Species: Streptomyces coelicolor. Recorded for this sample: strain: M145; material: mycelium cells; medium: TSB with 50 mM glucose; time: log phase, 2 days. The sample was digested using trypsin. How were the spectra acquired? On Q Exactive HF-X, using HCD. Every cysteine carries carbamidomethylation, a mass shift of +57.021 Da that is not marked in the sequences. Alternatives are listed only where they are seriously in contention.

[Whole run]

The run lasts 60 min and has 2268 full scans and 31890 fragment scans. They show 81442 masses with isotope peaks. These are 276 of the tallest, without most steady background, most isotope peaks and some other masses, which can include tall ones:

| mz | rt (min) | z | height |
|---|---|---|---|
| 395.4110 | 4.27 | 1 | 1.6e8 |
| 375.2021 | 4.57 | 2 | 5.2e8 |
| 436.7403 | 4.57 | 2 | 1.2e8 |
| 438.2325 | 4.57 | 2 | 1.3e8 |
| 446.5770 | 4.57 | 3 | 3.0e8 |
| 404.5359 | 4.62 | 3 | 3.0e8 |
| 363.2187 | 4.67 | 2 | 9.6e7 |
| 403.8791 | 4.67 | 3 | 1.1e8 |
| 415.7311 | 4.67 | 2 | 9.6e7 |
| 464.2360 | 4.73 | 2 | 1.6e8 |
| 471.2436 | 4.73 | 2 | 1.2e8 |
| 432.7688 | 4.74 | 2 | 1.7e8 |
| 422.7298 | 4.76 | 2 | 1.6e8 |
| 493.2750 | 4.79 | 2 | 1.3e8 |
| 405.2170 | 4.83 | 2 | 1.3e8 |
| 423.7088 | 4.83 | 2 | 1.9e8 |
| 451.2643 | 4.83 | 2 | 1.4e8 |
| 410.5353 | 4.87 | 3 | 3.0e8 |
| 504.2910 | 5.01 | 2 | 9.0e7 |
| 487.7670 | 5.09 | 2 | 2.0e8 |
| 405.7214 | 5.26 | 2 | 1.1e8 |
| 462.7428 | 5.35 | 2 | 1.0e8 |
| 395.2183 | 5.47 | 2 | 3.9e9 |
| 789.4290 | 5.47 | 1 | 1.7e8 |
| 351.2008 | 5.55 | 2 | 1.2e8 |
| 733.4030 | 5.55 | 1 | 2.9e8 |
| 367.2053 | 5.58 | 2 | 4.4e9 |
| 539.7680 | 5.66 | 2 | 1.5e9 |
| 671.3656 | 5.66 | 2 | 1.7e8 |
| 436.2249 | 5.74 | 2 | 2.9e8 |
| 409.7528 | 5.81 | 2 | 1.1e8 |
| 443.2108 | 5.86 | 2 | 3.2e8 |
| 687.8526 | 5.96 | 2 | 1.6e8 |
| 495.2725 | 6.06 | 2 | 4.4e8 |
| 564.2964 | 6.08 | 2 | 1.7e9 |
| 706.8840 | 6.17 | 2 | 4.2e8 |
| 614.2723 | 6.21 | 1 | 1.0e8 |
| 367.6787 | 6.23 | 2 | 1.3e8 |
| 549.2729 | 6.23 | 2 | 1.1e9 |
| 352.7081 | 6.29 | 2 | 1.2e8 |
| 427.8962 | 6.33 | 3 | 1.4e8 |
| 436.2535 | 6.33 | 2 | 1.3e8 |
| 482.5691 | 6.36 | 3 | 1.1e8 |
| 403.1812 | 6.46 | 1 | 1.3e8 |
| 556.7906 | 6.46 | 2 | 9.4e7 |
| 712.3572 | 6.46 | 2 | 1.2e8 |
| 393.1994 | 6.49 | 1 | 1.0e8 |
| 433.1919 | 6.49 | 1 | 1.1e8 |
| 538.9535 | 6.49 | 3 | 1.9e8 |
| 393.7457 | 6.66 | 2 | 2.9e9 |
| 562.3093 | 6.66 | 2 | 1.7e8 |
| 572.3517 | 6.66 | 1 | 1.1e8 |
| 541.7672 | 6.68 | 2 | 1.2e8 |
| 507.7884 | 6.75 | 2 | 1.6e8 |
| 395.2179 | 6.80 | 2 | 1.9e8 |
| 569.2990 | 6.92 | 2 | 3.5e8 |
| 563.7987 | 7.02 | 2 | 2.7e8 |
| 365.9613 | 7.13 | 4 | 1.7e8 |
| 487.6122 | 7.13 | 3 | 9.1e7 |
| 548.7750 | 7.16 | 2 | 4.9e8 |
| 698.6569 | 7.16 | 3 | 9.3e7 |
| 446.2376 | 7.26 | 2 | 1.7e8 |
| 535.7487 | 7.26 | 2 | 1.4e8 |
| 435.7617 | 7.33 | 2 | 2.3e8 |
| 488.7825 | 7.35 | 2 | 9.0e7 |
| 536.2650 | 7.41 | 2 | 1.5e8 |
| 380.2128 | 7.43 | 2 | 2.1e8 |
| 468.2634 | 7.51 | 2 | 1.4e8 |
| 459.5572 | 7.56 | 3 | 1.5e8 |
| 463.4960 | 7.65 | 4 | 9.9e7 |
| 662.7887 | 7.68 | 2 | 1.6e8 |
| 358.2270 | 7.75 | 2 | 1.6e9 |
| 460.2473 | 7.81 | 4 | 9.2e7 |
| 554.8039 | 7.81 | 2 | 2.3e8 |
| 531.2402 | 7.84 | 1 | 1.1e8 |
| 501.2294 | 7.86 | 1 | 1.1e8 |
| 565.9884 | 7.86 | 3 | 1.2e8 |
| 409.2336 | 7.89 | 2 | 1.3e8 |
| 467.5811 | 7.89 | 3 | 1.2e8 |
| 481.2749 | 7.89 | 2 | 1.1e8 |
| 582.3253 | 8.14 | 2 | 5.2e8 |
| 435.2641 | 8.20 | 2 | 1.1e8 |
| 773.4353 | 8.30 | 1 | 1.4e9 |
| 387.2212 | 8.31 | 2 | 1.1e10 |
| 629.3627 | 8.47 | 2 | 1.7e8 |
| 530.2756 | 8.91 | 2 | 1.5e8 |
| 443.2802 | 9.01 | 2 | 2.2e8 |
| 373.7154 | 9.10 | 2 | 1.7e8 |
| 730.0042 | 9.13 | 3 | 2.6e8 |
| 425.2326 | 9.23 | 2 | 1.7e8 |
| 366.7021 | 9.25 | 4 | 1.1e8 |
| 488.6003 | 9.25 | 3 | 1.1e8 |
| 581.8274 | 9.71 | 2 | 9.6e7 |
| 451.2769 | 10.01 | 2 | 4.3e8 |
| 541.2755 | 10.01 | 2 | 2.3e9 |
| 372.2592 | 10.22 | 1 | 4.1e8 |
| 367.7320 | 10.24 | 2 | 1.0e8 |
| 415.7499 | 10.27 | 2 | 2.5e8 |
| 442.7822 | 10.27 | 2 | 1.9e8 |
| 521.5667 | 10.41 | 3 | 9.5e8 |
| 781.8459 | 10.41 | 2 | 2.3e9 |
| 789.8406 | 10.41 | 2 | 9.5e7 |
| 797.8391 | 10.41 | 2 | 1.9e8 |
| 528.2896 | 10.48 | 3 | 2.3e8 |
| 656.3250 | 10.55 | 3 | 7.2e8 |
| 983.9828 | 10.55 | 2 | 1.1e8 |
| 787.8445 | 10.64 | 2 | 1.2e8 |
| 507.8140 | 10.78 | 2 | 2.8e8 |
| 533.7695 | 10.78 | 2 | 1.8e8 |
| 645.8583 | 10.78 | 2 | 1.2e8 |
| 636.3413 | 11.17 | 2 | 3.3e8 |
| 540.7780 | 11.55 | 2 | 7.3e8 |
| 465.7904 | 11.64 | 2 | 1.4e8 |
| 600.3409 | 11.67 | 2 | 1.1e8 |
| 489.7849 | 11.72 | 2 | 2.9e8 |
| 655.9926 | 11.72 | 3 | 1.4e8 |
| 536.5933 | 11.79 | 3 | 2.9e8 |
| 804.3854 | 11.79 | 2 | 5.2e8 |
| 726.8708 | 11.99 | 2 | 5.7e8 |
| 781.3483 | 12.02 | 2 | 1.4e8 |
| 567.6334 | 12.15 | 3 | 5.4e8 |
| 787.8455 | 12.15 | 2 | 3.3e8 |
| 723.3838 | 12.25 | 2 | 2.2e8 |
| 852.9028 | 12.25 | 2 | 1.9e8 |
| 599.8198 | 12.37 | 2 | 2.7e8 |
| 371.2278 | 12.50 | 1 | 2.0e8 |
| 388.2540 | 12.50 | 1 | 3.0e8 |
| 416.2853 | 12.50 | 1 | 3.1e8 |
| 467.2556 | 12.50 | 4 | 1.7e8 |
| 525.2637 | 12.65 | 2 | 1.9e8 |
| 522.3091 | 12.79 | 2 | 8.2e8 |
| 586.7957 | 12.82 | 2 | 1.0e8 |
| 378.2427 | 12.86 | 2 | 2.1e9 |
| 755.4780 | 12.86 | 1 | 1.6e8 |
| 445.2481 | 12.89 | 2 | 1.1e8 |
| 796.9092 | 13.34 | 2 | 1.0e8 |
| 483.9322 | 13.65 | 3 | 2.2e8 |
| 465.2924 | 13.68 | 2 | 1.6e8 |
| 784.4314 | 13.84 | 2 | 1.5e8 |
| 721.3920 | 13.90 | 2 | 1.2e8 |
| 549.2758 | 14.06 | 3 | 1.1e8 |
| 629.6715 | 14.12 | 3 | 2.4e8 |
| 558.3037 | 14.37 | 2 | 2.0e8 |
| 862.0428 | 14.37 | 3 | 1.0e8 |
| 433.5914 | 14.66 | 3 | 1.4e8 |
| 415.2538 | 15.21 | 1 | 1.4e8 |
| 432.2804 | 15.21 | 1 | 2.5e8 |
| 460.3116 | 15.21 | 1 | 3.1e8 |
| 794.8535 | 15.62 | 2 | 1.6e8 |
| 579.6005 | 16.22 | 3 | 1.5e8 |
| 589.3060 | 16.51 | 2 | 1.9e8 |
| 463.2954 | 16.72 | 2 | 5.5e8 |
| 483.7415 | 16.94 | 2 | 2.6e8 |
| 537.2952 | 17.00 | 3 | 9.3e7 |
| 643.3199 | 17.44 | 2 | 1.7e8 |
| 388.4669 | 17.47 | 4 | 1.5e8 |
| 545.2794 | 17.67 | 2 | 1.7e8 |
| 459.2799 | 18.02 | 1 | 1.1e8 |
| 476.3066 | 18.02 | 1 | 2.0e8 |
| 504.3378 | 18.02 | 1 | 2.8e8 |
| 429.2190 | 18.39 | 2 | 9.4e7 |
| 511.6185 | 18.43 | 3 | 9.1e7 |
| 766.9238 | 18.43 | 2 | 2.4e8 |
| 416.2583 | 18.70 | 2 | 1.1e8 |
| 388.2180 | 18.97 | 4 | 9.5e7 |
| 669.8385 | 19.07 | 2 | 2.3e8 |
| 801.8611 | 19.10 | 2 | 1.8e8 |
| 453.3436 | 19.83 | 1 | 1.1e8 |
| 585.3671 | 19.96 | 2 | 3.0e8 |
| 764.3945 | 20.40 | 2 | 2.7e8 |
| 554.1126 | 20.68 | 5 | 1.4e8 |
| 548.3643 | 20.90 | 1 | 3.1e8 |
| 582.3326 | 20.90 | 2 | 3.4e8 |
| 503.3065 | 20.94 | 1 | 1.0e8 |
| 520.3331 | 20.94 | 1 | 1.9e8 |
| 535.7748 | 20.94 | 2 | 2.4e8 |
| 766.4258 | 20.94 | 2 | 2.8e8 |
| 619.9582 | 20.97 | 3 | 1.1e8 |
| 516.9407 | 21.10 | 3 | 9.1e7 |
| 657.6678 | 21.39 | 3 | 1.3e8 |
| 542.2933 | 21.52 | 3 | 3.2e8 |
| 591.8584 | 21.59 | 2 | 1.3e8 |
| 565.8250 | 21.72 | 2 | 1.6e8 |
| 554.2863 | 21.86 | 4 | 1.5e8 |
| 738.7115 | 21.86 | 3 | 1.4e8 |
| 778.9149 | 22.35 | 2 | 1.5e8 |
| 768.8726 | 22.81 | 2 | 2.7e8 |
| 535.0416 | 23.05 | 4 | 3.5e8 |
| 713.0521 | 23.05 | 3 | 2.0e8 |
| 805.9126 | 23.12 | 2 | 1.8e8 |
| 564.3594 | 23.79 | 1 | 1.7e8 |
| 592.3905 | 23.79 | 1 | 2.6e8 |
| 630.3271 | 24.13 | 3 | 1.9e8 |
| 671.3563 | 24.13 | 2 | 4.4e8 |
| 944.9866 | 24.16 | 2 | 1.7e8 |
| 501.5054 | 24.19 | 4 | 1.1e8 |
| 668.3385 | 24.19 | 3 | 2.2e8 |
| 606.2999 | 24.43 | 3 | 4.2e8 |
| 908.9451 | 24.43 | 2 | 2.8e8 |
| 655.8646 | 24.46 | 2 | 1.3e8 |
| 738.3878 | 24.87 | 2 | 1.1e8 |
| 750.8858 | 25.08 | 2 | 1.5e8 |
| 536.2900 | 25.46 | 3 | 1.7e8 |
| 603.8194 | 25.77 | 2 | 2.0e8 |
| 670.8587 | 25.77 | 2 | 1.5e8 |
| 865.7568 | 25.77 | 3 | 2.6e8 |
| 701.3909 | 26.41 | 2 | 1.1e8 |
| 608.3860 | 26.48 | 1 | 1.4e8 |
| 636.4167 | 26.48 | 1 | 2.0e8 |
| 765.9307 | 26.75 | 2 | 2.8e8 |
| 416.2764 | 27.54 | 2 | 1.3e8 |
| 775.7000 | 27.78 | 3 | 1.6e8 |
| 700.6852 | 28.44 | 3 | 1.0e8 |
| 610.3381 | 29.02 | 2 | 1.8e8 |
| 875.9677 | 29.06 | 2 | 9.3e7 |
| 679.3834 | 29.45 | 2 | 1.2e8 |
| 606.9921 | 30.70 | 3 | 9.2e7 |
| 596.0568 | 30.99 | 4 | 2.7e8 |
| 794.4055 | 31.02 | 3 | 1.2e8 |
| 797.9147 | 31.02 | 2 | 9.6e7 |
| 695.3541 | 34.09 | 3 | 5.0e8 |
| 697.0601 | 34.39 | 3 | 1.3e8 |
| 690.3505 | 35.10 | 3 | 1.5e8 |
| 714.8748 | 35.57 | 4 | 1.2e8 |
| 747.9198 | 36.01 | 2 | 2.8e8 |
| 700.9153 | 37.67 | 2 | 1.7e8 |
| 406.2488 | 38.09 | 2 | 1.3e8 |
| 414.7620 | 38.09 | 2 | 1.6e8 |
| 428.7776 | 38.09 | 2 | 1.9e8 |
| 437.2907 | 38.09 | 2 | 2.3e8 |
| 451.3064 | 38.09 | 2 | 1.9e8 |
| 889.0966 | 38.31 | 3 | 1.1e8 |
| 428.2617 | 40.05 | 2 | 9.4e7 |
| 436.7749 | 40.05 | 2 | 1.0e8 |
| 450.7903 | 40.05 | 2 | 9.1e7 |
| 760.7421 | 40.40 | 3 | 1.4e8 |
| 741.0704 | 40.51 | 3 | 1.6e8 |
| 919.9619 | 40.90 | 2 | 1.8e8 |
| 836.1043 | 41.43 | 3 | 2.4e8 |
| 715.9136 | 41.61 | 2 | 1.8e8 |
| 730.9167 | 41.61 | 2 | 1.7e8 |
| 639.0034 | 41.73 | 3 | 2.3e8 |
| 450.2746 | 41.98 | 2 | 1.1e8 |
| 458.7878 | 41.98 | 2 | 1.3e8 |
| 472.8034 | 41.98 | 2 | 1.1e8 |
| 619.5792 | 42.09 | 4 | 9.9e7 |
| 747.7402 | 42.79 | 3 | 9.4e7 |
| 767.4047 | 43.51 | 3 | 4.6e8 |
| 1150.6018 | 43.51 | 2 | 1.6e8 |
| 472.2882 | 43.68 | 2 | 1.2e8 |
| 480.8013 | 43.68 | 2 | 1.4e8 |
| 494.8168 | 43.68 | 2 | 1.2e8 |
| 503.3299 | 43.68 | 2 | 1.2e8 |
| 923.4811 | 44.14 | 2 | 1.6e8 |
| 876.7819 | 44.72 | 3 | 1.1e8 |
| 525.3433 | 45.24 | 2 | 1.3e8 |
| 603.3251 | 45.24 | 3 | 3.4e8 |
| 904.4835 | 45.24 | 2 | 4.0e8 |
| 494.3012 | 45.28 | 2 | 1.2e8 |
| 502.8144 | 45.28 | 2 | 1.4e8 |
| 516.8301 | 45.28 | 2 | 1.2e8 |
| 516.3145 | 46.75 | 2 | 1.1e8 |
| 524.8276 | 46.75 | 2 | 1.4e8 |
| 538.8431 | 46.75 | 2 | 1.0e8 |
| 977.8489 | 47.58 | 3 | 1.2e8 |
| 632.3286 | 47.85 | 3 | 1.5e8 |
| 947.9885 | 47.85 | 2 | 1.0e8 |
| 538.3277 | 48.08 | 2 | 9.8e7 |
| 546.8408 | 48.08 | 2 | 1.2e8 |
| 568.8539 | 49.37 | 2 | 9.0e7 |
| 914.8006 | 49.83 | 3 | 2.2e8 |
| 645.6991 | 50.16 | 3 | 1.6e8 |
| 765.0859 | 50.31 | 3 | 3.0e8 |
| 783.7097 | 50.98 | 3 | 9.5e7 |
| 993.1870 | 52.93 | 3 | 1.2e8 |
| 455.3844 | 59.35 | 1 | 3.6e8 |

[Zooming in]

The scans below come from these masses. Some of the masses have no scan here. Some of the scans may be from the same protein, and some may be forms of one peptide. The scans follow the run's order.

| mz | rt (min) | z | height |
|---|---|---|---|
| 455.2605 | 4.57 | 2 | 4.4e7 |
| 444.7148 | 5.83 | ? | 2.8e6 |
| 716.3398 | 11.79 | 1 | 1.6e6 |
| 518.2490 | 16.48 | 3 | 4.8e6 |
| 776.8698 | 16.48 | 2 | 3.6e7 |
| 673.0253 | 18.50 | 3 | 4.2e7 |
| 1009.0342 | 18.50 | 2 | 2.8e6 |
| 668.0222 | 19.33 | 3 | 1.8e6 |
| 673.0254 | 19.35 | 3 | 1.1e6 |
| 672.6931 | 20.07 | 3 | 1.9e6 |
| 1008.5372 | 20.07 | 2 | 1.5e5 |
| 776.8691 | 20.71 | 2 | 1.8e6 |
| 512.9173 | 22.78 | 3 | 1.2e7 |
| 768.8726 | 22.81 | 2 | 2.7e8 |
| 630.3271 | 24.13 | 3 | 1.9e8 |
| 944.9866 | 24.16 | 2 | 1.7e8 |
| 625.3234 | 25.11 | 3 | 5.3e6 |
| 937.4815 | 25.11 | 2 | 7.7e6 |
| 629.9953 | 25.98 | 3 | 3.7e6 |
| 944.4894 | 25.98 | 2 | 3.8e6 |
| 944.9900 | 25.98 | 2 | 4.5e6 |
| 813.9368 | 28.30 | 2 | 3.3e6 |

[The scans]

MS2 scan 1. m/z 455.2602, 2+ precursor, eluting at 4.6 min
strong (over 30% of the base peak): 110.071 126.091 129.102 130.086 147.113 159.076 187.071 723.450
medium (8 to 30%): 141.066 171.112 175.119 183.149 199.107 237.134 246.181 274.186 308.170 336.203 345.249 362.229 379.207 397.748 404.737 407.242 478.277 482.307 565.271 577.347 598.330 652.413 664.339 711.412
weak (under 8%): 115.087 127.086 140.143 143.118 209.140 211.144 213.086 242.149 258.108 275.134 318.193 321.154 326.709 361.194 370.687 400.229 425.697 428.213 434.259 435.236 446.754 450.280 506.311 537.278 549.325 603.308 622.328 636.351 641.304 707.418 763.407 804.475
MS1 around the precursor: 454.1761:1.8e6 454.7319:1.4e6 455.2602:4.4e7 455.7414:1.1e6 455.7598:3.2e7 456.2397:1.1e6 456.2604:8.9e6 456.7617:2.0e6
Proposed sequence: DAAK(+42.01)HVVK (confidence 0.99)
Interpreted peaks: y1 147.11, y2 246.18, y3 345.25, y4 482.31, y5 652.41, y5^2 326.71, y6 723.45, y6^2 362.23, y7^2 397.75, b2 187.07, b3 258.11, b4 428.21, b5 565.27, b6 664.34, b7 763.41, y1-18 129.10, y1-17 130.09, y5-17^2 318.19, a2 159.08, a5 537.28, internal HV-28 209.14, internal HV 237.13, internal AK(+42.01) 242.15, internal K(+42.01)H 308.17, internal HVV 336.20, internal AK(+42.01)H 379.21, internal K(+42.01)HV 407.24, internal AK(+42.01)HV 478.28, internal K(+42.01)HVV 506.31, Imm-H 110.07, Imm-K(ac)-17 126.09, Imm-K(ac) 143.12

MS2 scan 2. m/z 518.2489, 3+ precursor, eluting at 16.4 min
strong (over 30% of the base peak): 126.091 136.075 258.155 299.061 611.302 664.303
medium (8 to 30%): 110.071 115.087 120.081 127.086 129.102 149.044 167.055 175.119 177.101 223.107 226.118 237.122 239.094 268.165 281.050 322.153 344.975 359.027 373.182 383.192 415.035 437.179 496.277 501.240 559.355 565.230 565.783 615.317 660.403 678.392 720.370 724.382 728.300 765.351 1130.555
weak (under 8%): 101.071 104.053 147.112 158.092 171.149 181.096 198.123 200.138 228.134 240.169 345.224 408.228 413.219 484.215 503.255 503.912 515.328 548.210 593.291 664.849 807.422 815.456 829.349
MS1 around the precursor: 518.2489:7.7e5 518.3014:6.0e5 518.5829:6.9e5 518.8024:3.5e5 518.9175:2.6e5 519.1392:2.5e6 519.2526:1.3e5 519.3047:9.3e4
Proposed sequence: PK(+42.01)DLDITYQDM(+15.99)R (confidence 0.99)
Interpreted peaks: y1 175.12, y2 322.15, y3 437.18, y5 728.30, y6 829.35, b2 268.17, b3 383.19, b4 496.28, b5 611.30, b6 724.38, b7^2 413.22, y1-17 158.09, y2-64 258.16, y3-64 373.18, y4-64 501.24, y4-17 548.21, y5-64 664.30, y6-64 765.35, b5-18 593.29, b7-18 807.42, a2 240.17, Imm-Q 101.07, Imm-M 104.05, Imm-K(ac)-17 126.09, Imm-Y 136.08

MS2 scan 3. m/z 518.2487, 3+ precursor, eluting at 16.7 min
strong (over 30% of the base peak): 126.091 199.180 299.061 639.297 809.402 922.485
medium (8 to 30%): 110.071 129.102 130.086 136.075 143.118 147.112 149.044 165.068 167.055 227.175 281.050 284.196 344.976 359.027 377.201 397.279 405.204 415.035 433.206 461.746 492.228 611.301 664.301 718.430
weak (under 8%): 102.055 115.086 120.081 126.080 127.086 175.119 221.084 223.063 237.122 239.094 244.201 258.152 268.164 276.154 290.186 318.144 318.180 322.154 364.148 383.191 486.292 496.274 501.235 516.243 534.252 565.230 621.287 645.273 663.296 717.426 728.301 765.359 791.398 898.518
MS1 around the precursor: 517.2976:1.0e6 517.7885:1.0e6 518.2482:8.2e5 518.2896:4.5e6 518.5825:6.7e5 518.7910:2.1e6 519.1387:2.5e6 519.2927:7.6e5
The same precursor as scan 2 and at about the same time. Recurring here: that scan's b2, b3, b4, b5, y1, y2 and y5.
Proposed sequence: PK(+42.01)DLDITYQDM(+15.99)R (confidence 0.90)
Interpreted peaks: y1 175.12, y2 322.15, y5 728.30, b2 268.16, b3 383.19, b4 496.27, b5 611.30, y5-64 664.30, Imm-K(ac)-17 126.09, Imm-Y 136.08, Imm-K(ac) 143.12

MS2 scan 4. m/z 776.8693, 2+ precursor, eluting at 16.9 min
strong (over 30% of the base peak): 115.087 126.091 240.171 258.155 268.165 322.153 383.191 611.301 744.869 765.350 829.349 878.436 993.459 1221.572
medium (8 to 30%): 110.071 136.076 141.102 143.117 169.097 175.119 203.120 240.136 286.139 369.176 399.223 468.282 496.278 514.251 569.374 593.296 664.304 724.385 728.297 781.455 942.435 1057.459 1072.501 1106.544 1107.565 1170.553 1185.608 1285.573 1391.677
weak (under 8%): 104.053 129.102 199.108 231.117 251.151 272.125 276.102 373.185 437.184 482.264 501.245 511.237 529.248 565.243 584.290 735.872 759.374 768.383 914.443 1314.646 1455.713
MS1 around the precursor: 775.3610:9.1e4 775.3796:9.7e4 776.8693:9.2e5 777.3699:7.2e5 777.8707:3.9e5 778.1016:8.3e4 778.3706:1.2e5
The same neutral mass as scan 3, in a different charge state and at about the same time. Shared peaks include that scan's b2, b3, b4, b5, y1, y2 and y5.
Proposed sequence: PK(+42.01)DLDITYQDM(+15.99)R (confidence 0.99)
Interpreted peaks: y1 175.12, y2 322.15, y3 437.18, y4 565.24, y5 728.30, y6 829.35, y7 942.44, y8 1057.46, y9 1170.55, y10 1285.57, b2 268.17, b3 383.19, b4 496.28, b5 611.30, b6 724.39, y2-64 258.16, y3-64 373.19, y5-64 664.30, y6-64 765.35, y7-64 878.44, y8-64 993.46, y9-64 1106.54, y10-64 1221.57, y11-64 1391.68, b5-18 593.30, a2 240.17, a4 468.28, precursor-64^2 744.87, internal K(+42.01)D 286.14, internal K(+42.01)DL 399.22, internal K(+42.01)DLD 514.25, Imm-M 104.05, Imm-K(ac)-17 126.09, Imm-Y 136.08, Imm-K(ac) 143.12

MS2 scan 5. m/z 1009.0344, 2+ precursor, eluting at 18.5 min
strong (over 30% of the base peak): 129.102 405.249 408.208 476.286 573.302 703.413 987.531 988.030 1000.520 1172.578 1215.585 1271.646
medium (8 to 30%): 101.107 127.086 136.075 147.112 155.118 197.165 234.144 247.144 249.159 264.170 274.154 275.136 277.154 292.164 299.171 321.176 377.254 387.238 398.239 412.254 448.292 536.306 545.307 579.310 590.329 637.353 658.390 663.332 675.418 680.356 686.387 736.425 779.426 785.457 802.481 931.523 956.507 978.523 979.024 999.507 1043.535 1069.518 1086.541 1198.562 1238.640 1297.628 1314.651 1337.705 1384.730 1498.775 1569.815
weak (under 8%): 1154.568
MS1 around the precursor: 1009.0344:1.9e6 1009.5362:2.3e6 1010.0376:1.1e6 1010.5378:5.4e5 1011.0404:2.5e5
Proposed sequence: KYIANLVESGYVTK(+43.01)SSSK (confidence 0.90)
Interpreted peaks: y1 147.11, y2 234.14, y3 321.18, y4 408.21, y5 579.31, y6 680.36, y7 779.43, y9 999.51, y10 1086.54, y11 1215.59, y12 1314.65, b2 292.16, b3 405.25, b4 476.29, b5 590.33, b6 703.41, b7 802.48, b8 931.52, b11 1238.64, b12 1337.71, y1-18 129.10, y6-17 663.33, y10-17 1069.52, y11-17 1198.56, y12-17 1297.63, b2-18 274.15, b2-17 275.14, b3-18 387.24, b5-17 573.30, b6-17 686.39, b7-17 785.46, a1 101.11, a2 264.17, a3 377.25, a4 448.29, a6 675.42, precursor-17^2 1000.52, internal YI-28 249.16, internal YI 277.15, internal IAN 299.17, internal ANLV 398.24, internal IANL 412.25, Imm-Y 136.08

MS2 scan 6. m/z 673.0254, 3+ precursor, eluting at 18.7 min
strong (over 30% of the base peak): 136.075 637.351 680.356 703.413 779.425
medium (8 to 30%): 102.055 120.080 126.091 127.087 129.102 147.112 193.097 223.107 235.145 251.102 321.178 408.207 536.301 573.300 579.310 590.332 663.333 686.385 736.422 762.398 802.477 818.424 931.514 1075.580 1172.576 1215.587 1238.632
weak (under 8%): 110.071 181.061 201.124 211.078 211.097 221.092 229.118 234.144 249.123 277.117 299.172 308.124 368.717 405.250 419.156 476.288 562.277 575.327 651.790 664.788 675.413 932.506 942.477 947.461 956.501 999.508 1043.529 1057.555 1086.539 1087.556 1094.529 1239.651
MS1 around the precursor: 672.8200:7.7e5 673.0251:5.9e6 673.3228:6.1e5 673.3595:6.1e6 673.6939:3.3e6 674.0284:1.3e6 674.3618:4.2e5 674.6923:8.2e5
Same neutral mass as scan 5, in a different charge state and at about the same time. Recurring here: that scan's y3, y4, y5, y6, y7, y9, y10 and y11.
Proposed sequence: KYIANLVESGYVTK(+43.01)SSSK (confidence 0.90)
Interpreted peaks: y1 147.11, y2 234.14, y3 321.18, y4 408.21, y5 579.31, y6 680.36, y7 779.43, y8 942.48, y9 999.51, y10 1086.54, y11 1215.59, b3 405.25, b4 476.29, b5 590.33, b6 703.41, b7 802.48, b8 931.51, b10 1075.58, b11 1238.63, y1-18 129.10, y5-17 562.28, y6-17 663.33, y7-17 762.40, b5-17 573.30, b6-17 686.39, b10-18 1057.56, internal GY-28 193.10, internal VT 201.12, internal GY 221.09, internal VE 229.12, internal IAN 299.17, internal SGY 308.12, Imm-E 102.06, Imm-Y 136.08

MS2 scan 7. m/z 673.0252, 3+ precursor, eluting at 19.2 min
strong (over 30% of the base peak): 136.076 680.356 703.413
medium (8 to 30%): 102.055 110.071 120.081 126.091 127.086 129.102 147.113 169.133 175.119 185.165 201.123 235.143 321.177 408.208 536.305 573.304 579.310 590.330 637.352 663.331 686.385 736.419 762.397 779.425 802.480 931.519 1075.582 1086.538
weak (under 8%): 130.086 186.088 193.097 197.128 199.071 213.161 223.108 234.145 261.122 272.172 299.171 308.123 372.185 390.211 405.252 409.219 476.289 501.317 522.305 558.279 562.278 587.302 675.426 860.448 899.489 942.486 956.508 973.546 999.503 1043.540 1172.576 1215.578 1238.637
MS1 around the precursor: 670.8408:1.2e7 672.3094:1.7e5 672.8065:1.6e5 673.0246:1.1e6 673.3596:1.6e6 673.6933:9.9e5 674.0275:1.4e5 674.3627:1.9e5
Same neutral mass as scan 5, in a different charge state. Shared peaks include scan 5's y3, y4, y5, y6, y7, y9, y10 and y11.
Proposed sequence: KYIANLVESGYVTK(+43.01)SSSK (confidence 0.90)
Interpreted peaks: y1 147.11, y2 234.15, y3 321.18, y4 408.21, y5 579.31, y6 680.36, y7 779.43, y7^2 390.21, y8 942.49, y9 999.50, y10 1086.54, y11 1215.58, b3 405.25, b4 476.29, b5 590.33, b6 703.41, b7 802.48, b8 931.52, b10 1075.58, b11 1238.64, y1-18 129.10, y1-17 130.09, y5-17 562.28, y6-17 663.33, y7-17 762.40, b5-17 573.30, b6-17 686.39, internal LV-28 185.17, internal AN 186.09, internal VT 201.12, internal LV 213.16, internal IAN 299.17, internal SGY 308.12, Imm-E 102.06, Imm-Y 136.08

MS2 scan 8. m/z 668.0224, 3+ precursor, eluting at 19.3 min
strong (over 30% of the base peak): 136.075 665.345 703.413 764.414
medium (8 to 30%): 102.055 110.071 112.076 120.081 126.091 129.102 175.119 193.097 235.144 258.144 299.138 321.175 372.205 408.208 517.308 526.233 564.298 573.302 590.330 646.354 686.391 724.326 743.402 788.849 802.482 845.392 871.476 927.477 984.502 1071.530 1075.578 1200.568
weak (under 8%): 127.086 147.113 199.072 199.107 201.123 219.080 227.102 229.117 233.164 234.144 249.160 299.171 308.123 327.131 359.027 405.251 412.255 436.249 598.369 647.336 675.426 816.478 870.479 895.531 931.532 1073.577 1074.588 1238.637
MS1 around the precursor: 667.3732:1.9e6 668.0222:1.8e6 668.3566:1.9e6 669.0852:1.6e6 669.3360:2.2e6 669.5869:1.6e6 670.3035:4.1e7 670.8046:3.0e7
Against scan 7, the neutral mass is about 15.01 Da lighter. Shared peaks include that scan's b7, b8, b10, b11, y1, y2, y3 and y4. Moved by the same mass: scan 7's y5 to 564.30, y6 to 665.35, y7 to 764.41, y8 to 927.48, y9 to 984.50.
Proposed sequence: KYIANLVESGYVTK(+27.99)SSSK (confidence 0.90)
Interpreted peaks: y1 147.11, y2 234.14, y3 321.18, y4 408.21, y5 564.30, y6 665.35, y7 764.41, y8 927.48, y9 984.50, y10 1071.53, y11 1200.57, b3 405.25, b5 590.33, b6 703.41, b7 802.48, b8 931.53, b10 1075.58, b11 1238.64, y1-18 129.10, y6-18 647.34, b5-17 573.30, b6-17 686.39, internal VT 201.12, internal VE 229.12, internal TK(+27.99) 258.14, internal IAN 299.17, internal SGY 308.12, internal IANL 412.26, Imm-E 102.06, Imm-Y 136.08

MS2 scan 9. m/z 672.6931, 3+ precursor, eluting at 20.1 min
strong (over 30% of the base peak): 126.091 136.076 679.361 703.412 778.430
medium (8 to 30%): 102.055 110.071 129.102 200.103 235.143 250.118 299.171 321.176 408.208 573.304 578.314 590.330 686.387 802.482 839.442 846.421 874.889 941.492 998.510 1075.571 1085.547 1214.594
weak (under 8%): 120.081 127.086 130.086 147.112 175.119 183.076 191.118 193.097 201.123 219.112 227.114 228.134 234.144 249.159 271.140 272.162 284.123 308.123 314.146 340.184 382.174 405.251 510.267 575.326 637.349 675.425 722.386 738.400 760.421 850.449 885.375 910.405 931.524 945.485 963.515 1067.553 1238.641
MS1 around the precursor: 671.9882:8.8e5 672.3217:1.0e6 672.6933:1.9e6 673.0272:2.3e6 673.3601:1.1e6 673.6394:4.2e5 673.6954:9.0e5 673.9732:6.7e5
Compared with scan 7, this peptide measures about 1.00 Da lighter. The peaks in common include scan 7's b7, b8, b10, b11, y1, y2, y3 and y4. Shifted by that mass: that scan's y5 to 578.31, y6 to 679.36, y7 to 778.43, y8 to 941.49, y9 to 998.51.
Proposed sequence: KYIANLVESGYVTK(+42.01)SSSK (confidence 0.99)
Interpreted peaks: y1 147.11, y2 234.14, y3 321.18, y4 408.21, y5 578.31, y6 679.36, y6^2 340.18, y7 778.43, y8 941.49, y9 998.51, y10 1085.55, y11 1214.59, b3 405.25, b5 590.33, b6 703.41, b7 802.48, b8 931.52, b10 1075.57, b11 1238.64, y1-18 129.10, y1-17 130.09, y7-18 760.42, b5-17 573.30, b6-17 686.39, b15-18^2 839.44, internal VT 201.12, internal NL 228.13, internal TK(+42.01) 272.16, internal IAN 299.17, internal SGY 308.12, Imm-E 102.06, Imm-K(ac)-17 126.09, Imm-Y 136.08

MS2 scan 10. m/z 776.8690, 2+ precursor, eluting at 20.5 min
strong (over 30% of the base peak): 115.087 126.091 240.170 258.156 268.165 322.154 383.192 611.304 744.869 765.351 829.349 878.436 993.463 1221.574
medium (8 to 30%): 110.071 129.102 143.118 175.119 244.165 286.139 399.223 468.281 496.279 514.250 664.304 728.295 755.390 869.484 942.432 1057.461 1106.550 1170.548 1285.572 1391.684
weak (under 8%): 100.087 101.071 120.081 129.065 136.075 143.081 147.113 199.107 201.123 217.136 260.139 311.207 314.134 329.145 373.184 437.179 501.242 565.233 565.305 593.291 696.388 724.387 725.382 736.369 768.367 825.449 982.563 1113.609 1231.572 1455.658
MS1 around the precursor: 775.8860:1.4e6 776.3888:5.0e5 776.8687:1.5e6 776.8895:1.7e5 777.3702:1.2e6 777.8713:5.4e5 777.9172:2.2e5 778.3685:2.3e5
The same precursor as scan 4, but 4 min later. The peaks in common include that scan's y3, y4, y5, y6, y7, y8, y9 and y10.
Proposed sequence: PK(+42.01)DLDITYQDM(+15.99)R (confidence 0.99)
Interpreted peaks: y1 175.12, y2 322.15, y3 437.18, y4 565.23, y5 728.30, y6 829.35, y7 942.43, y8 1057.46, y9 1170.55, y10 1285.57, b2 268.17, b3 383.19, b4 496.28, b5 611.30, b6 724.39, b10 1231.57, y2-64 258.16, y3-64 373.18, y4-64 501.24, y5-64 664.30, y6-64 765.35, y7-64 878.44, y8-64 993.46, y9-64 1106.55, y10-64 1221.57, y11-64 1391.68, b5-18 593.29, a2 240.17, a4 468.28, a6 696.39, precursor-64^2 744.87, internal K(+42.01)D 286.14, internal K(+42.01)DL 399.22, internal K(+42.01)DLD 514.25, Imm-Q 101.07, Imm-K(ac)-17 126.09, Imm-Y 136.08, Imm-K(ac) 143.12

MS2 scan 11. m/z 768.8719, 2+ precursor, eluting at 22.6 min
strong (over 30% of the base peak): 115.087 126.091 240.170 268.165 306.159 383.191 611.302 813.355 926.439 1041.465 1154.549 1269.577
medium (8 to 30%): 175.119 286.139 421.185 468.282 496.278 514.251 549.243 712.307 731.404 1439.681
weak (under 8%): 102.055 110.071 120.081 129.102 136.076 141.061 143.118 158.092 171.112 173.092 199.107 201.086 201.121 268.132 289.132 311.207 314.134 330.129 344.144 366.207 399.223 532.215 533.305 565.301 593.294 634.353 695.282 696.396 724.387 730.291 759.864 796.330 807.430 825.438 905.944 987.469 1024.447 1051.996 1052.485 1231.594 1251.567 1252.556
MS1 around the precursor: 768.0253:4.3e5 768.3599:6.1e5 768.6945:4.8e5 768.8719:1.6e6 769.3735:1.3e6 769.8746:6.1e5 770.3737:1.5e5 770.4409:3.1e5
Against scan 10, this peptide measures about 15.99 Da lighter. Shared peaks include that scan's b2, b3, b4, b5, b6 and y1. Shifted by that mass: scan 10's y2 to 306.16, y3 to 421.19, y4 to 549.24, y5 to 712.31, y6 to 813.36.
Proposed sequence: PK(+42.01)DLDITYQDMR (confidence 0.99)
Interpreted peaks: y1 175.12, y2 306.16, y3 421.19, y4 549.24, y5 712.31, y6 813.36, y7 926.44, y8 1041.47, y9 1154.55, y10 1269.58, y11 1439.68, b2 268.17, b3 383.19, b4 496.28, b5 611.30, b6 724.39, b7 825.44, y1-17 158.09, y2-17 289.13, y4-17 532.22, y5-17 695.28, y6-17 796.33, y8-17 1024.45, y10-18 1251.57, y10-17 1252.56, b5-18 593.29, b7-18 807.43, a2 240.17, a4 468.28, a6 696.40, precursor-18^2 759.86, internal K(+42.01)D 286.14, internal DLD 344.14, internal K(+42.01)DL 399.22, internal K(+42.01)DLD 514.25, Imm-K(ac)-17 126.09, Imm-Y 136.08, Imm-K(ac) 143.12

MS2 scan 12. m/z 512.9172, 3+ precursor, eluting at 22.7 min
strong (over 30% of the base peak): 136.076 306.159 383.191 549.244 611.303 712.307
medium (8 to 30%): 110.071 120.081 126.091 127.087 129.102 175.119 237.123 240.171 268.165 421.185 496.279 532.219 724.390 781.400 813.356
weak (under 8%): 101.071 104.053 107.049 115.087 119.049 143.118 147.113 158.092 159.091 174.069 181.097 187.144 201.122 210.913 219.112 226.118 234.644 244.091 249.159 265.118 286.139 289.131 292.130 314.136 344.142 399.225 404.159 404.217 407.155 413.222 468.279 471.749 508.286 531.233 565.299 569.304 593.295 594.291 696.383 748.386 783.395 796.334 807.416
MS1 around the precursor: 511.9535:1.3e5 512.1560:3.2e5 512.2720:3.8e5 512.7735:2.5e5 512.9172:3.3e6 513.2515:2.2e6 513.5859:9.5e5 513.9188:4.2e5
The same neutral mass as scan 11, at another charge and at about the same time. The peaks in common include scan 11's b5, b6, y1, y2, y3, y4, y5 and y6.
Proposed sequence: PK(+42.01)DLDITYQDMR (confidence 0.99)
Interpreted peaks: y1 175.12, y2 306.16, y3 421.19, y4 549.24, y5 712.31, y6 813.36, b2 268.17, b3 383.19, b4 496.28, b5 611.30, b6 724.39, b7^2 413.22, y1-17 158.09, y2-17 289.13, y3-17 404.16, y4-18 531.23, y4-17 532.22, y6-17 796.33, b5-18 593.30, b7-18 807.42, b7-18^2 404.22, a2 240.17, a4 468.28, internal TY-28 237.12, internal QD 244.09, internal TY 265.12, internal K(+42.01)D 286.14, internal YQ 292.13, internal DLD 344.14, internal K(+42.01)DL 399.23, internal YQD 407.16, Imm-Q 101.07, Imm-M 104.05, Imm-K(ac)-17 126.09, Imm-Y 136.08, Imm-K(ac) 143.12

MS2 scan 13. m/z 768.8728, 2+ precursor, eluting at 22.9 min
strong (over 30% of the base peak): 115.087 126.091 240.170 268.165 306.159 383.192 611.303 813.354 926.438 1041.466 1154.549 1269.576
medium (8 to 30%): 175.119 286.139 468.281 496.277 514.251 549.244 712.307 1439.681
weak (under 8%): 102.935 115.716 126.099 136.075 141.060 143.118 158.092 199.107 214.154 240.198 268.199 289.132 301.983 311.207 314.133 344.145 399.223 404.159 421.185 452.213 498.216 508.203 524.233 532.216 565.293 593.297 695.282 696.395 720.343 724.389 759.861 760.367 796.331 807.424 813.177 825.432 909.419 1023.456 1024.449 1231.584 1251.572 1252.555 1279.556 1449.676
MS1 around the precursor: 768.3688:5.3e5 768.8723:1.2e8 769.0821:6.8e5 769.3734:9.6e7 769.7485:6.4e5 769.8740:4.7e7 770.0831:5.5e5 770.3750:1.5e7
Same neutral mass as scan 12, at another charge and at about the same time. Shared peaks include scan 12's b5, b6, y1, y2, y3, y4, y5 and y6.
Proposed sequence: PK(+42.01)DLDITYQDMR (confidence 0.99)
Interpreted peaks: y1 175.12, y2 306.16, y3 421.19, y4 549.24, y5 712.31, y6 813.35, y7 926.44, y8 1041.47, y9 1154.55, y10 1269.58, y11 1439.68, y11^2 720.34, b2 268.17, b3 383.19, b4 496.28, b5 611.30, b6 724.39, b7 825.43, b10 1231.58, y1-17 158.09, y2-17 289.13, y3-17 404.16, y4-17 532.22, y5-17 695.28, y6-17 796.33, y7-17 909.42, y8-18 1023.46, y10-18 1251.57, y10-17 1252.56, b5-18 593.30, b7-18 807.42, a2 240.17, a4 468.28, a6 696.40, precursor-18^2 759.86, internal K(+42.01)D 286.14, internal DLD 344.15, internal K(+42.01)DL 399.22, internal TYQD 508.20, internal K(+42.01)DLD 514.25, Imm-K(ac)-17 126.09, Imm-Y 136.08, Imm-K(ac) 143.12, precursor-18^2 isotope 760.37

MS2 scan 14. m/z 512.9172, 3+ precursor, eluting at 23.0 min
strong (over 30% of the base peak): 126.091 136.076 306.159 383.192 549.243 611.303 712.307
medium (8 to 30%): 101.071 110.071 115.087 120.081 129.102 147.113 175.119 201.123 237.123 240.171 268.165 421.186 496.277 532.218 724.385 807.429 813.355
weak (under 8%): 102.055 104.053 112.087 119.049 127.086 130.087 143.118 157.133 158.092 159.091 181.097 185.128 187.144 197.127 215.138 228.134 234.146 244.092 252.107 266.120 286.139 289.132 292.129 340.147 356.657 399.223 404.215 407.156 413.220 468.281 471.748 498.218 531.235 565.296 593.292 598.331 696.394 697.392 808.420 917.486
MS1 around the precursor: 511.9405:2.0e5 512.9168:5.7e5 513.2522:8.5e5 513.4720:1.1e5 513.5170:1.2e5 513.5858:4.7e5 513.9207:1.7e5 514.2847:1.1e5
Same precursor as scan 12 and at about the same time. The peaks in common include that scan's b6, b7^2, y1, y2, y3, y4, y5 and y6.
Proposed sequence: PK(+42.01)DLDITYQDMR (confidence 0.99)
Interpreted peaks: y1 175.12, y2 306.16, y3 421.19, y4 549.24, y5 712.31, y5^2 356.66, y6 813.36, b2 268.17, b3 383.19, b4 496.28, b5 611.30, b6 724.39, b7^2 413.22, y1-17 158.09, y2-17 289.13, y4-18 531.24, y4-17 532.22, y4-18^2 266.12, b5-18 593.29, b7-18 807.43, b7-18^2 404.22, a2 240.17, a4 468.28, a6 696.39, internal IT-28 187.14, internal IT-18 197.13, internal IT 215.14, internal QD 244.09, internal K(+42.01)D 286.14, internal YQ 292.13, internal K(+42.01)DL 399.22, internal YQD 407.16, Imm-Q 101.07, Imm-M 104.05, Imm-R-17 112.09, Imm-K(ac)-17 126.09, Imm-Y 136.08, Imm-K(ac) 143.12

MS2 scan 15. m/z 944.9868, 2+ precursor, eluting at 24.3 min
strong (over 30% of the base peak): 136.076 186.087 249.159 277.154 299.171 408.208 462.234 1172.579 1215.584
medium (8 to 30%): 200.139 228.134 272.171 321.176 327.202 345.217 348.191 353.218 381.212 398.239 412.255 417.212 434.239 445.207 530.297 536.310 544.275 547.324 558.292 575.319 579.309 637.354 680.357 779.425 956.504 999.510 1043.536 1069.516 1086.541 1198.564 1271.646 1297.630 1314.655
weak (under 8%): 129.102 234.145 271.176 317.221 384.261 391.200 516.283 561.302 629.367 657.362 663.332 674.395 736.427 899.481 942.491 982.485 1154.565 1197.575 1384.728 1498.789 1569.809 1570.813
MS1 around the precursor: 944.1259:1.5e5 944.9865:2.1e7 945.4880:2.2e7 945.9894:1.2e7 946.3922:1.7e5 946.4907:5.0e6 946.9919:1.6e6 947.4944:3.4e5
Against scan 7, the neutral mass is about 128.09 Da lighter. Shared peaks include that scan's y4, y5, y6, y7, y8, y9, y10 and y11. Shifted by that mass: scan 7's b3 to 277.15 (b2 here), b4 to 348.19 (b3 here), b5 to 462.23 (b4 here), b6 to 575.32 (b5 here).
Proposed sequence: YIANLVESGYVTK(+43.01)SSSK (confidence 0.90)
Interpreted peaks: y2 234.15, y3 321.18, y4 408.21, y5 579.31, y6 680.36, y7 779.43, y8 942.49, y9 999.51, y10 1086.54, y11 1215.58, y12 1314.66, b2 277.15, b3 348.19, b4 462.23, b5 575.32, y1-18 129.10, y5-18 561.30, y6-17 663.33, y9-17 982.49, y10-17 1069.52, y11-18 1197.58, y11-17 1198.56, y12-17 1297.63, b4-17 445.21, b5-17 558.29, b6-17 657.36, a2 249.16, a4 434.24, a5 547.32, internal AN 186.09, internal NL-28 200.14, internal NL 228.13, internal IAN 299.17, internal NLV 327.20, internal ANLV 398.24, internal IANL 412.26, Imm-Y 136.08

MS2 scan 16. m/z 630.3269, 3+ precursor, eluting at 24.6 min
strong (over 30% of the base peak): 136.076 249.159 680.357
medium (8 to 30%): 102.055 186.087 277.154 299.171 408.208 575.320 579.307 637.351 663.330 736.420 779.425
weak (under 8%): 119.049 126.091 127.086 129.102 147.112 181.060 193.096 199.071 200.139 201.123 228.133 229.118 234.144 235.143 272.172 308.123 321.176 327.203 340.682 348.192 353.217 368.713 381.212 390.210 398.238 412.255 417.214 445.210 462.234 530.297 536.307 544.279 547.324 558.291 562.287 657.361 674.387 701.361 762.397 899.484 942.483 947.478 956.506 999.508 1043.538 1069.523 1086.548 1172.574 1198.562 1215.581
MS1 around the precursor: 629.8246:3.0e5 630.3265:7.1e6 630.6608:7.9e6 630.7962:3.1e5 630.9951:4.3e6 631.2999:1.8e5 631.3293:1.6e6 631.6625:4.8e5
The same neutral mass as scan 15, in a different charge state and at about the same time. Recurring here: that scan's y4, y5, y6, y7, y8, y9, y10 and y11.
Proposed sequence: YIANLVESGYVTK(+43.01)SSSK (confidence 0.90)
Interpreted peaks: y1 147.11, y2 234.14, y3 321.18, y4 408.21, y5 579.31, y6 680.36, y6^2 340.68, y7 779.43, y8 942.48, y9 999.51, y10 1086.55, y11 1215.58, b2 277.15, b3 348.19, b4 462.23, b5 575.32, b6 674.39, b9 947.48, y1-18 129.10, y5-17 562.29, y6-17 663.33, y7-17 762.40, y7-18^2 381.21, y10-17 1069.52, y11-17 1198.56, b4-17 445.21, b5-17 558.29, b6-17 657.36, a2 249.16, a5 547.32, internal AN 186.09, internal NL-28 200.14, internal VT 201.12, internal NL 228.13, internal VE 229.12, internal IAN 299.17, internal SGY 308.12, internal NLV 327.20, internal ANLV 398.24, internal IANL 412.26, Imm-E 102.06, Imm-Y 136.08

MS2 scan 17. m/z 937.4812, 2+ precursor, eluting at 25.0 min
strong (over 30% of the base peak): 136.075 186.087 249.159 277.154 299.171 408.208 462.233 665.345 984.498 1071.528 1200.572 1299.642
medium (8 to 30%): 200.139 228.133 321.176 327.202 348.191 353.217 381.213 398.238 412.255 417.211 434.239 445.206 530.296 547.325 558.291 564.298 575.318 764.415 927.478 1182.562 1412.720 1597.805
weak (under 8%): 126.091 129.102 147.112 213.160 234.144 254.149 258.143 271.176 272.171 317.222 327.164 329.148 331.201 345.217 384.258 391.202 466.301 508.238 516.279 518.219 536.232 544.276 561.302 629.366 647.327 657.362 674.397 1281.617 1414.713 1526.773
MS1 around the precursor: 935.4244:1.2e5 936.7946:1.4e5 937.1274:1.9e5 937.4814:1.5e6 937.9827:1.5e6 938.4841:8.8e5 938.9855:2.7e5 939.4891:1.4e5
Against scan 8, this peptide measures about 128.10 Da lighter. The peaks in common include scan 8's y4, y5, y6, y7, y8, y9, y10 and y11. Moved by the same mass: that scan's b3 to 277.15 (b2 here), b5 to 462.23 (b4 here), b6 to 575.32 (b5 here).
Proposed sequence: YIANLVESGYVTK(+27.99)SSSK (confidence 0.90)
Interpreted peaks: y1 147.11, y2 234.14, y3 321.18, y4 408.21, y5 564.30, y6 665.35, y7 764.42, y8 927.48, y9 984.50, y10 1071.53, y11 1200.57, y12 1299.64, y13 1412.72, y14 1526.77, y15 1597.81, b2 277.15, b3 348.19, b4 462.23, b5 575.32, y1-18 129.10, y11-18 1182.56, b4-17 445.21, b5-17 558.29, b6-17 657.36, a2 249.16, a4 434.24, a5 547.33, internal AN 186.09, internal NL-28 200.14, internal LV 213.16, internal NL 228.13, internal TK(+27.99) 258.14, internal IAN 299.17, internal NLV 327.20, internal ANLV 398.24, internal IANL 412.26, Imm-Y 136.08

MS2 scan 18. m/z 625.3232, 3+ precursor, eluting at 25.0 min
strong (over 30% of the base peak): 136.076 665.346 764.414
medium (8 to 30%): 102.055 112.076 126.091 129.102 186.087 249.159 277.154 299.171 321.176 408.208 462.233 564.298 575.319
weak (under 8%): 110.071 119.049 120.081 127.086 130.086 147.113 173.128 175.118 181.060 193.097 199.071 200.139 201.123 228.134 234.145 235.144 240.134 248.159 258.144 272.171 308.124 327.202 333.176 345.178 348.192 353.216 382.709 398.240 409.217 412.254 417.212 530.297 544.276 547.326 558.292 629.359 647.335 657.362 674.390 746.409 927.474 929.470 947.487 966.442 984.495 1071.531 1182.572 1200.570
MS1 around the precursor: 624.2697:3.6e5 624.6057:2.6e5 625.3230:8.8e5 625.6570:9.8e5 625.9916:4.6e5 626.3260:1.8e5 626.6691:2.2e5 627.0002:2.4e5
Same neutral mass as scan 17, in a different charge state and at about the same time. Shared peaks include scan 17's y4, y5, y6, y7, y8, y9, y10 and y11.
Proposed sequence: YIANLVESGYVTK(+27.99)SSSK (confidence 0.90)
Interpreted peaks: y1 147.11, y2 234.15, y3 321.18, y4 408.21, y5 564.30, y6 665.35, y6^2 333.18, y7 764.41, y7^2 382.71, y8 927.47, y9 984.50, y10 1071.53, y11 1200.57, b2 277.15, b3 348.19, b4 462.23, b5 575.32, b6 674.39, b9 947.49, y1-18 129.10, y1-17 130.09, y6-18 647.34, y7-18 746.41, y11-18 1182.57, b5-17 558.29, b6-17 657.36, b9-18 929.47, a2 249.16, a5 547.33, internal VT-28 173.13, internal AN 186.09, internal NL-28 200.14, internal VT 201.12, internal NL 228.13, internal TK(+27.99)-18 240.13, internal TK(+27.99) 258.14, internal IAN 299.17, internal SGY 308.12, internal NLV 327.20, internal TK(+27.99)S 345.18, internal ANLV 398.24, internal IANL 412.25, Imm-E 102.06, Imm-Y 136.08

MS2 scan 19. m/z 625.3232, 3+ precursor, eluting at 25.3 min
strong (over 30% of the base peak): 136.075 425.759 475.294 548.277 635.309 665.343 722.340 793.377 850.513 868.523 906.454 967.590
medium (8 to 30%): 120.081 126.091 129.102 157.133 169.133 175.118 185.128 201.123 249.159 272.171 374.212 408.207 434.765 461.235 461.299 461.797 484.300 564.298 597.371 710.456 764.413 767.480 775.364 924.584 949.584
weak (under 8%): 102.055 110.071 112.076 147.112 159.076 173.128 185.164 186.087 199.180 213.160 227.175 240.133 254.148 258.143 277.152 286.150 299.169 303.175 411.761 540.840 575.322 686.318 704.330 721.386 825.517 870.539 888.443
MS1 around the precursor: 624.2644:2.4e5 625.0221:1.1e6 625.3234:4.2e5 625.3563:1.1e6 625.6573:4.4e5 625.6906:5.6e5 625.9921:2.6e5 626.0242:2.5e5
Proposed sequence: YIANLVESGYVTK(+27.99)SSSK (confidence 0.40)
Interpreted peaks: y1 147.11, y4 408.21, y5 564.30, y6 665.34, y7 764.41, b2 277.15, b5 575.32, y1-18 129.10, a2 249.16, Imm-E 102.06, Imm-Y 136.08

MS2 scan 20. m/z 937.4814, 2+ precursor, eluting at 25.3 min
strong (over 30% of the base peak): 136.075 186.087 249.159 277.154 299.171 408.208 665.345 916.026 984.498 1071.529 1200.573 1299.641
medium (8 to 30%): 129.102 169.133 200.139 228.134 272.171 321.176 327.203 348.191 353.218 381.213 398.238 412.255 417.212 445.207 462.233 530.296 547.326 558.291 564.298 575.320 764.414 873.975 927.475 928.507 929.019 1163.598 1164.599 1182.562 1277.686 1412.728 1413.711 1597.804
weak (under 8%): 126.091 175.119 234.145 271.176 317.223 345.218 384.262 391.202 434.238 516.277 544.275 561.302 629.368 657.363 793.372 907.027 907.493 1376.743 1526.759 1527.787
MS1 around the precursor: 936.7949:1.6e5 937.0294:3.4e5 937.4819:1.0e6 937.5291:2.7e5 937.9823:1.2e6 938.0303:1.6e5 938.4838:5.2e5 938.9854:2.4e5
The same precursor as scan 17 and at about the same time. Recurring here: that scan's y8, y9, y10, y11, y12, y13, y14 and y15.
Proposed sequence: YIANLVESGYVTK(+27.99)SSSK (confidence 0.90)
Interpreted peaks: y2 234.15, y3 321.18, y4 408.21, y5 564.30, y6 665.35, y7 764.41, y8 927.48, y9 984.50, y10 1071.53, y11 1200.57, y12 1299.64, y13 1412.73, y14 1526.76, y15 1597.80, b2 277.15, b3 348.19, b4 462.23, b5 575.32, y1-18 129.10, y11-18 1182.56, b4-17 445.21, b5-17 558.29, b6-17 657.36, a2 249.16, a4 434.24, a5 547.33, internal AN 186.09, internal NL-28 200.14, internal NL 228.13, internal IAN 299.17, internal NLV 327.20, internal ANLV 398.24, internal IANL 412.26, Imm-Y 136.08

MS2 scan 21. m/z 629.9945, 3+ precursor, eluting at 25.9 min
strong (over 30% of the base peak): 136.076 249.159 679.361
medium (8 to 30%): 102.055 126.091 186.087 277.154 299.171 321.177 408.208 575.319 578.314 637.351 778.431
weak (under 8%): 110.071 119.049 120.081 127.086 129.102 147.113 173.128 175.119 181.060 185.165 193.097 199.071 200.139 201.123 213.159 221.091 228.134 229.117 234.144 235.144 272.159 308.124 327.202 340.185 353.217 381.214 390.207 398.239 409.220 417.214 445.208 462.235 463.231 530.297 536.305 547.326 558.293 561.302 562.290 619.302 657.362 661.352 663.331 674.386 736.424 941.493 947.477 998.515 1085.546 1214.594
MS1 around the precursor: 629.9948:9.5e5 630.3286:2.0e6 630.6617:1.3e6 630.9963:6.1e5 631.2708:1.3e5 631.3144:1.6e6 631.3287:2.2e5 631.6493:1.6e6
Relative to scan 9, the neutral mass is about 128.10 Da lighter. Recurring here: scan 9's y5, y6, y6^2, y7, y8, y9, y10 and y11. Shifted by that mass: scan 9's b3 to 277.15 (b2 here), b5 to 462.24 (b4 here), b6 to 575.32 (b5 here), b7 to 674.39 (b6 here), b10 to 947.48 (b9 here).
Proposed sequence: YIANLVESGYVTK(+42.01)SSSK (confidence 0.99)
Interpreted peaks: y1 147.11, y2 234.14, y3 321.18, y4 408.21, y5 578.31, y6 679.36, y6^2 340.19, y7 778.43, y8 941.49, y9 998.52, y10 1085.55, y11 1214.59, b2 277.15, b4 462.24, b5 575.32, b6 674.39, b9 947.48, y1-18 129.10, y6-18 661.35, b4-17 445.21, b5-17 558.29, b6-17 657.36, a2 249.16, a5 547.33, internal VT-28 173.13, internal LV-28 185.17, internal AN 186.09, internal GY-28 193.10, internal NL-28 200.14, internal VT 201.12, internal LV 213.16, internal GY 221.09, internal NL 228.13, internal VE 229.12, internal TK(+42.01) 272.16, internal IAN 299.17, internal SGY 308.12, internal NLV 327.20, internal ANLV 398.24, Imm-E 102.06, Imm-K(ac)-17 126.09, Imm-Y 136.08

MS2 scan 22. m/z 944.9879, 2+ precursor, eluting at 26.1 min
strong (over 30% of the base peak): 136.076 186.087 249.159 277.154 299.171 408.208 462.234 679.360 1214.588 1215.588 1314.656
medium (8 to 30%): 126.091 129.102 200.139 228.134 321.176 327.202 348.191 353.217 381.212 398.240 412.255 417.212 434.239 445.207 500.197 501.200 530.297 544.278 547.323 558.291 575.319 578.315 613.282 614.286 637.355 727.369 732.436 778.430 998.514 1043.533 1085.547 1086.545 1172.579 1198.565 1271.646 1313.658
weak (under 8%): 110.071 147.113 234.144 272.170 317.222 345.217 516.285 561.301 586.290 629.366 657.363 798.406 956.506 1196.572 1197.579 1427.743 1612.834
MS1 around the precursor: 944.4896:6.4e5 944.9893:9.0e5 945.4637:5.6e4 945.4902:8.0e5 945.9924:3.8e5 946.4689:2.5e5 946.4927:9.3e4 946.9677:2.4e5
Proposed sequence: YIANLVESGYVTK(+42.01)SSSK selected as M+1 (confidence 0.99)
Interpreted peaks: y1 147.11, y2 234.14, y3 321.18, y4 408.21, y5 578.32, y6 679.36, y7 778.43, y9 998.51, y10 1085.55, y11 1214.59, y12 1313.66, b2 277.15, b3 348.19, b4 462.23, b5 575.32, y1-18 129.10, y11-18 1196.57, b4-17 445.21, b5-17 558.29, b6-17 657.36, a2 249.16, a4 434.24, a5 547.32, internal AN 186.09, internal NL-28 200.14, internal NL 228.13, internal IAN 299.17, internal NLV 327.20, internal ANLV 398.24, internal IANL 412.26, Imm-K(ac)-17 126.09, Imm-Y 136.08, y10 isotope 1086.55, y11-18 isotope 1197.58, y11 isotope 1215.59, y12 isotope 1314.66

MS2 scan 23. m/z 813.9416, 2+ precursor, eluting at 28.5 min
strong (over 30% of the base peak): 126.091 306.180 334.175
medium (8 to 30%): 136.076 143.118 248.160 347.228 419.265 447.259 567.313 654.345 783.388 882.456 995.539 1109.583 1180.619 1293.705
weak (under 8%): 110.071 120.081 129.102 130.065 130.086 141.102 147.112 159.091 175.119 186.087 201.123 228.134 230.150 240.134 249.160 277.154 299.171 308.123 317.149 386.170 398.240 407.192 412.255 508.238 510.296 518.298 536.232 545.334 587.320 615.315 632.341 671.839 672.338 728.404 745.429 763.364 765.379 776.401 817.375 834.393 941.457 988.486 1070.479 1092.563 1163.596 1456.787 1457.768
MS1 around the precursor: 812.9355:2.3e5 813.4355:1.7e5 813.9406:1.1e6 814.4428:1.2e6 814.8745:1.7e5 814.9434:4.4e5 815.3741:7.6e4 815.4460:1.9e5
Proposed sequence: K(+42.01)YIANLVESGYVTK (confidence 0.99)
Interpreted peaks: y1 147.11, y2 248.16, y3 347.23, y4 510.30, y5 567.31, y6 654.35, y7 783.39, y8 882.46, y9 995.54, y10 1109.58, y11 1180.62, y12 1293.71, b2 334.18, b3 447.26, b4 518.30, b5 632.34, b6 745.43, y1-18 129.10, y1-17 130.09, y2-18 230.15, y7-18 765.38, y10-17 1092.56, y11-17 1163.60, b2-17 317.15, b5-17 615.32, b6-17 728.40, a1 143.12, a2 306.18, a3 419.27, internal AN 186.09, internal VT 201.12, internal NL 228.13, internal YI-28 249.16, internal YI 277.15, internal IAN 299.17, internal SGY 308.12, internal ANLV 398.24, internal SGYV 407.19, internal IANL 412.26, Imm-K(ac)-17 126.09, Imm-Y 136.08

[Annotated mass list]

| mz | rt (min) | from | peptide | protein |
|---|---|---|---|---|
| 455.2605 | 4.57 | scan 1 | DAAK(+42.01)HVVK | WXG100 family type VII secretion target (Q9L0T5) |
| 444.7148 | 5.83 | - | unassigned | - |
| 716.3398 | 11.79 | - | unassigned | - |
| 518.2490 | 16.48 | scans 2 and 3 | PK(+42.01)DLDITYQDM(+15.99)R | WXG100 family type VII secretion target (Q9L0T5) |
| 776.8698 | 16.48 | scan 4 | PK(+42.01)DLDITYQDM(+15.99)R | WXG100 family type VII secretion target (Q9L0T5) |
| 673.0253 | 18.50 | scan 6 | KYIANLVESGYVTK(+43.01)SSSK | WXG100 family type VII secretion target (Q9L0T5) |
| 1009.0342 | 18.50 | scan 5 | KYIANLVESGYVTK(+43.01)SSSK | WXG100 family type VII secretion target (Q9L0T5) |
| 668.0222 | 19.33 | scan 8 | KYIANLVESGYVTK(+27.99)SSSK | WXG100 family type VII secretion target (Q9L0T5) |
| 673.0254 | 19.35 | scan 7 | KYIANLVESGYVTK(+43.01)SSSK | WXG100 family type VII secretion target (Q9L0T5) |
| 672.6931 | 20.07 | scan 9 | KYIANLVESGYVTK(+42.01)SSSK | WXG100 family type VII secretion target (Q9L0T5) |
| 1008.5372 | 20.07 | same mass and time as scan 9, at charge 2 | KYIANLVESGYVTK(+42.01)SSSK | WXG100 family type VII secretion target (Q9L0T5) |
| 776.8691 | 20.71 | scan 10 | PK(+42.01)DLDITYQDM(+15.99)R | WXG100 family type VII secretion target (Q9L0T5) |
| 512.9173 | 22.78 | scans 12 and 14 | PK(+42.01)DLDITYQDMR | WXG100 family type VII secretion target (Q9L0T5) |
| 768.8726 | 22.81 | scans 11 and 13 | PK(+42.01)DLDITYQDMR | WXG100 family type VII secretion target (Q9L0T5) |
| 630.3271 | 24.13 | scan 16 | YIANLVESGYVTK(+43.01)SSSK | WXG100 family type VII secretion target (Q9L0T5) |
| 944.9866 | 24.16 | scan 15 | YIANLVESGYVTK(+43.01)SSSK | WXG100 family type VII secretion target (Q9L0T5) |
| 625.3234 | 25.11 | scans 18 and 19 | YIANLVESGYVTK(+27.99)SSSK | WXG100 family type VII secretion target (Q9L0T5) |
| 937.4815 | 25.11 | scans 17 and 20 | YIANLVESGYVTK(+27.99)SSSK | WXG100 family type VII secretion target (Q9L0T5) |
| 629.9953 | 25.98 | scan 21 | YIANLVESGYVTK(+42.01)SSSK | WXG100 family type VII secretion target (Q9L0T5) |
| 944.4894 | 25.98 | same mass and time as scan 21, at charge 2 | YIANLVESGYVTK(+42.01)SSSK | WXG100 family type VII secretion target (Q9L0T5) |
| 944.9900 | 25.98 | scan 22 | YIANLVESGYVTK(+42.01)SSSK selected as M+1 | WXG100 family type VII secretion target (Q9L0T5) |
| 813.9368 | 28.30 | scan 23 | K(+42.01)YIANLVESGYVTK | WXG100 family type VII secretion target (Q9L0T5) |

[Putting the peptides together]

- Scans 1, 2, 3, 4, 5, 6, 7, 8, 9, 10, 11, 12, 13, 14, 15, 16, 17, 18, 20, 21, 22 and 23: 5 peptides of WXG100 family type VII secretion target (SCO4509, Q9L0T5). These scans cover residues 26-45 and 59-76 of its 124 residues. Scan 19 may belong here too.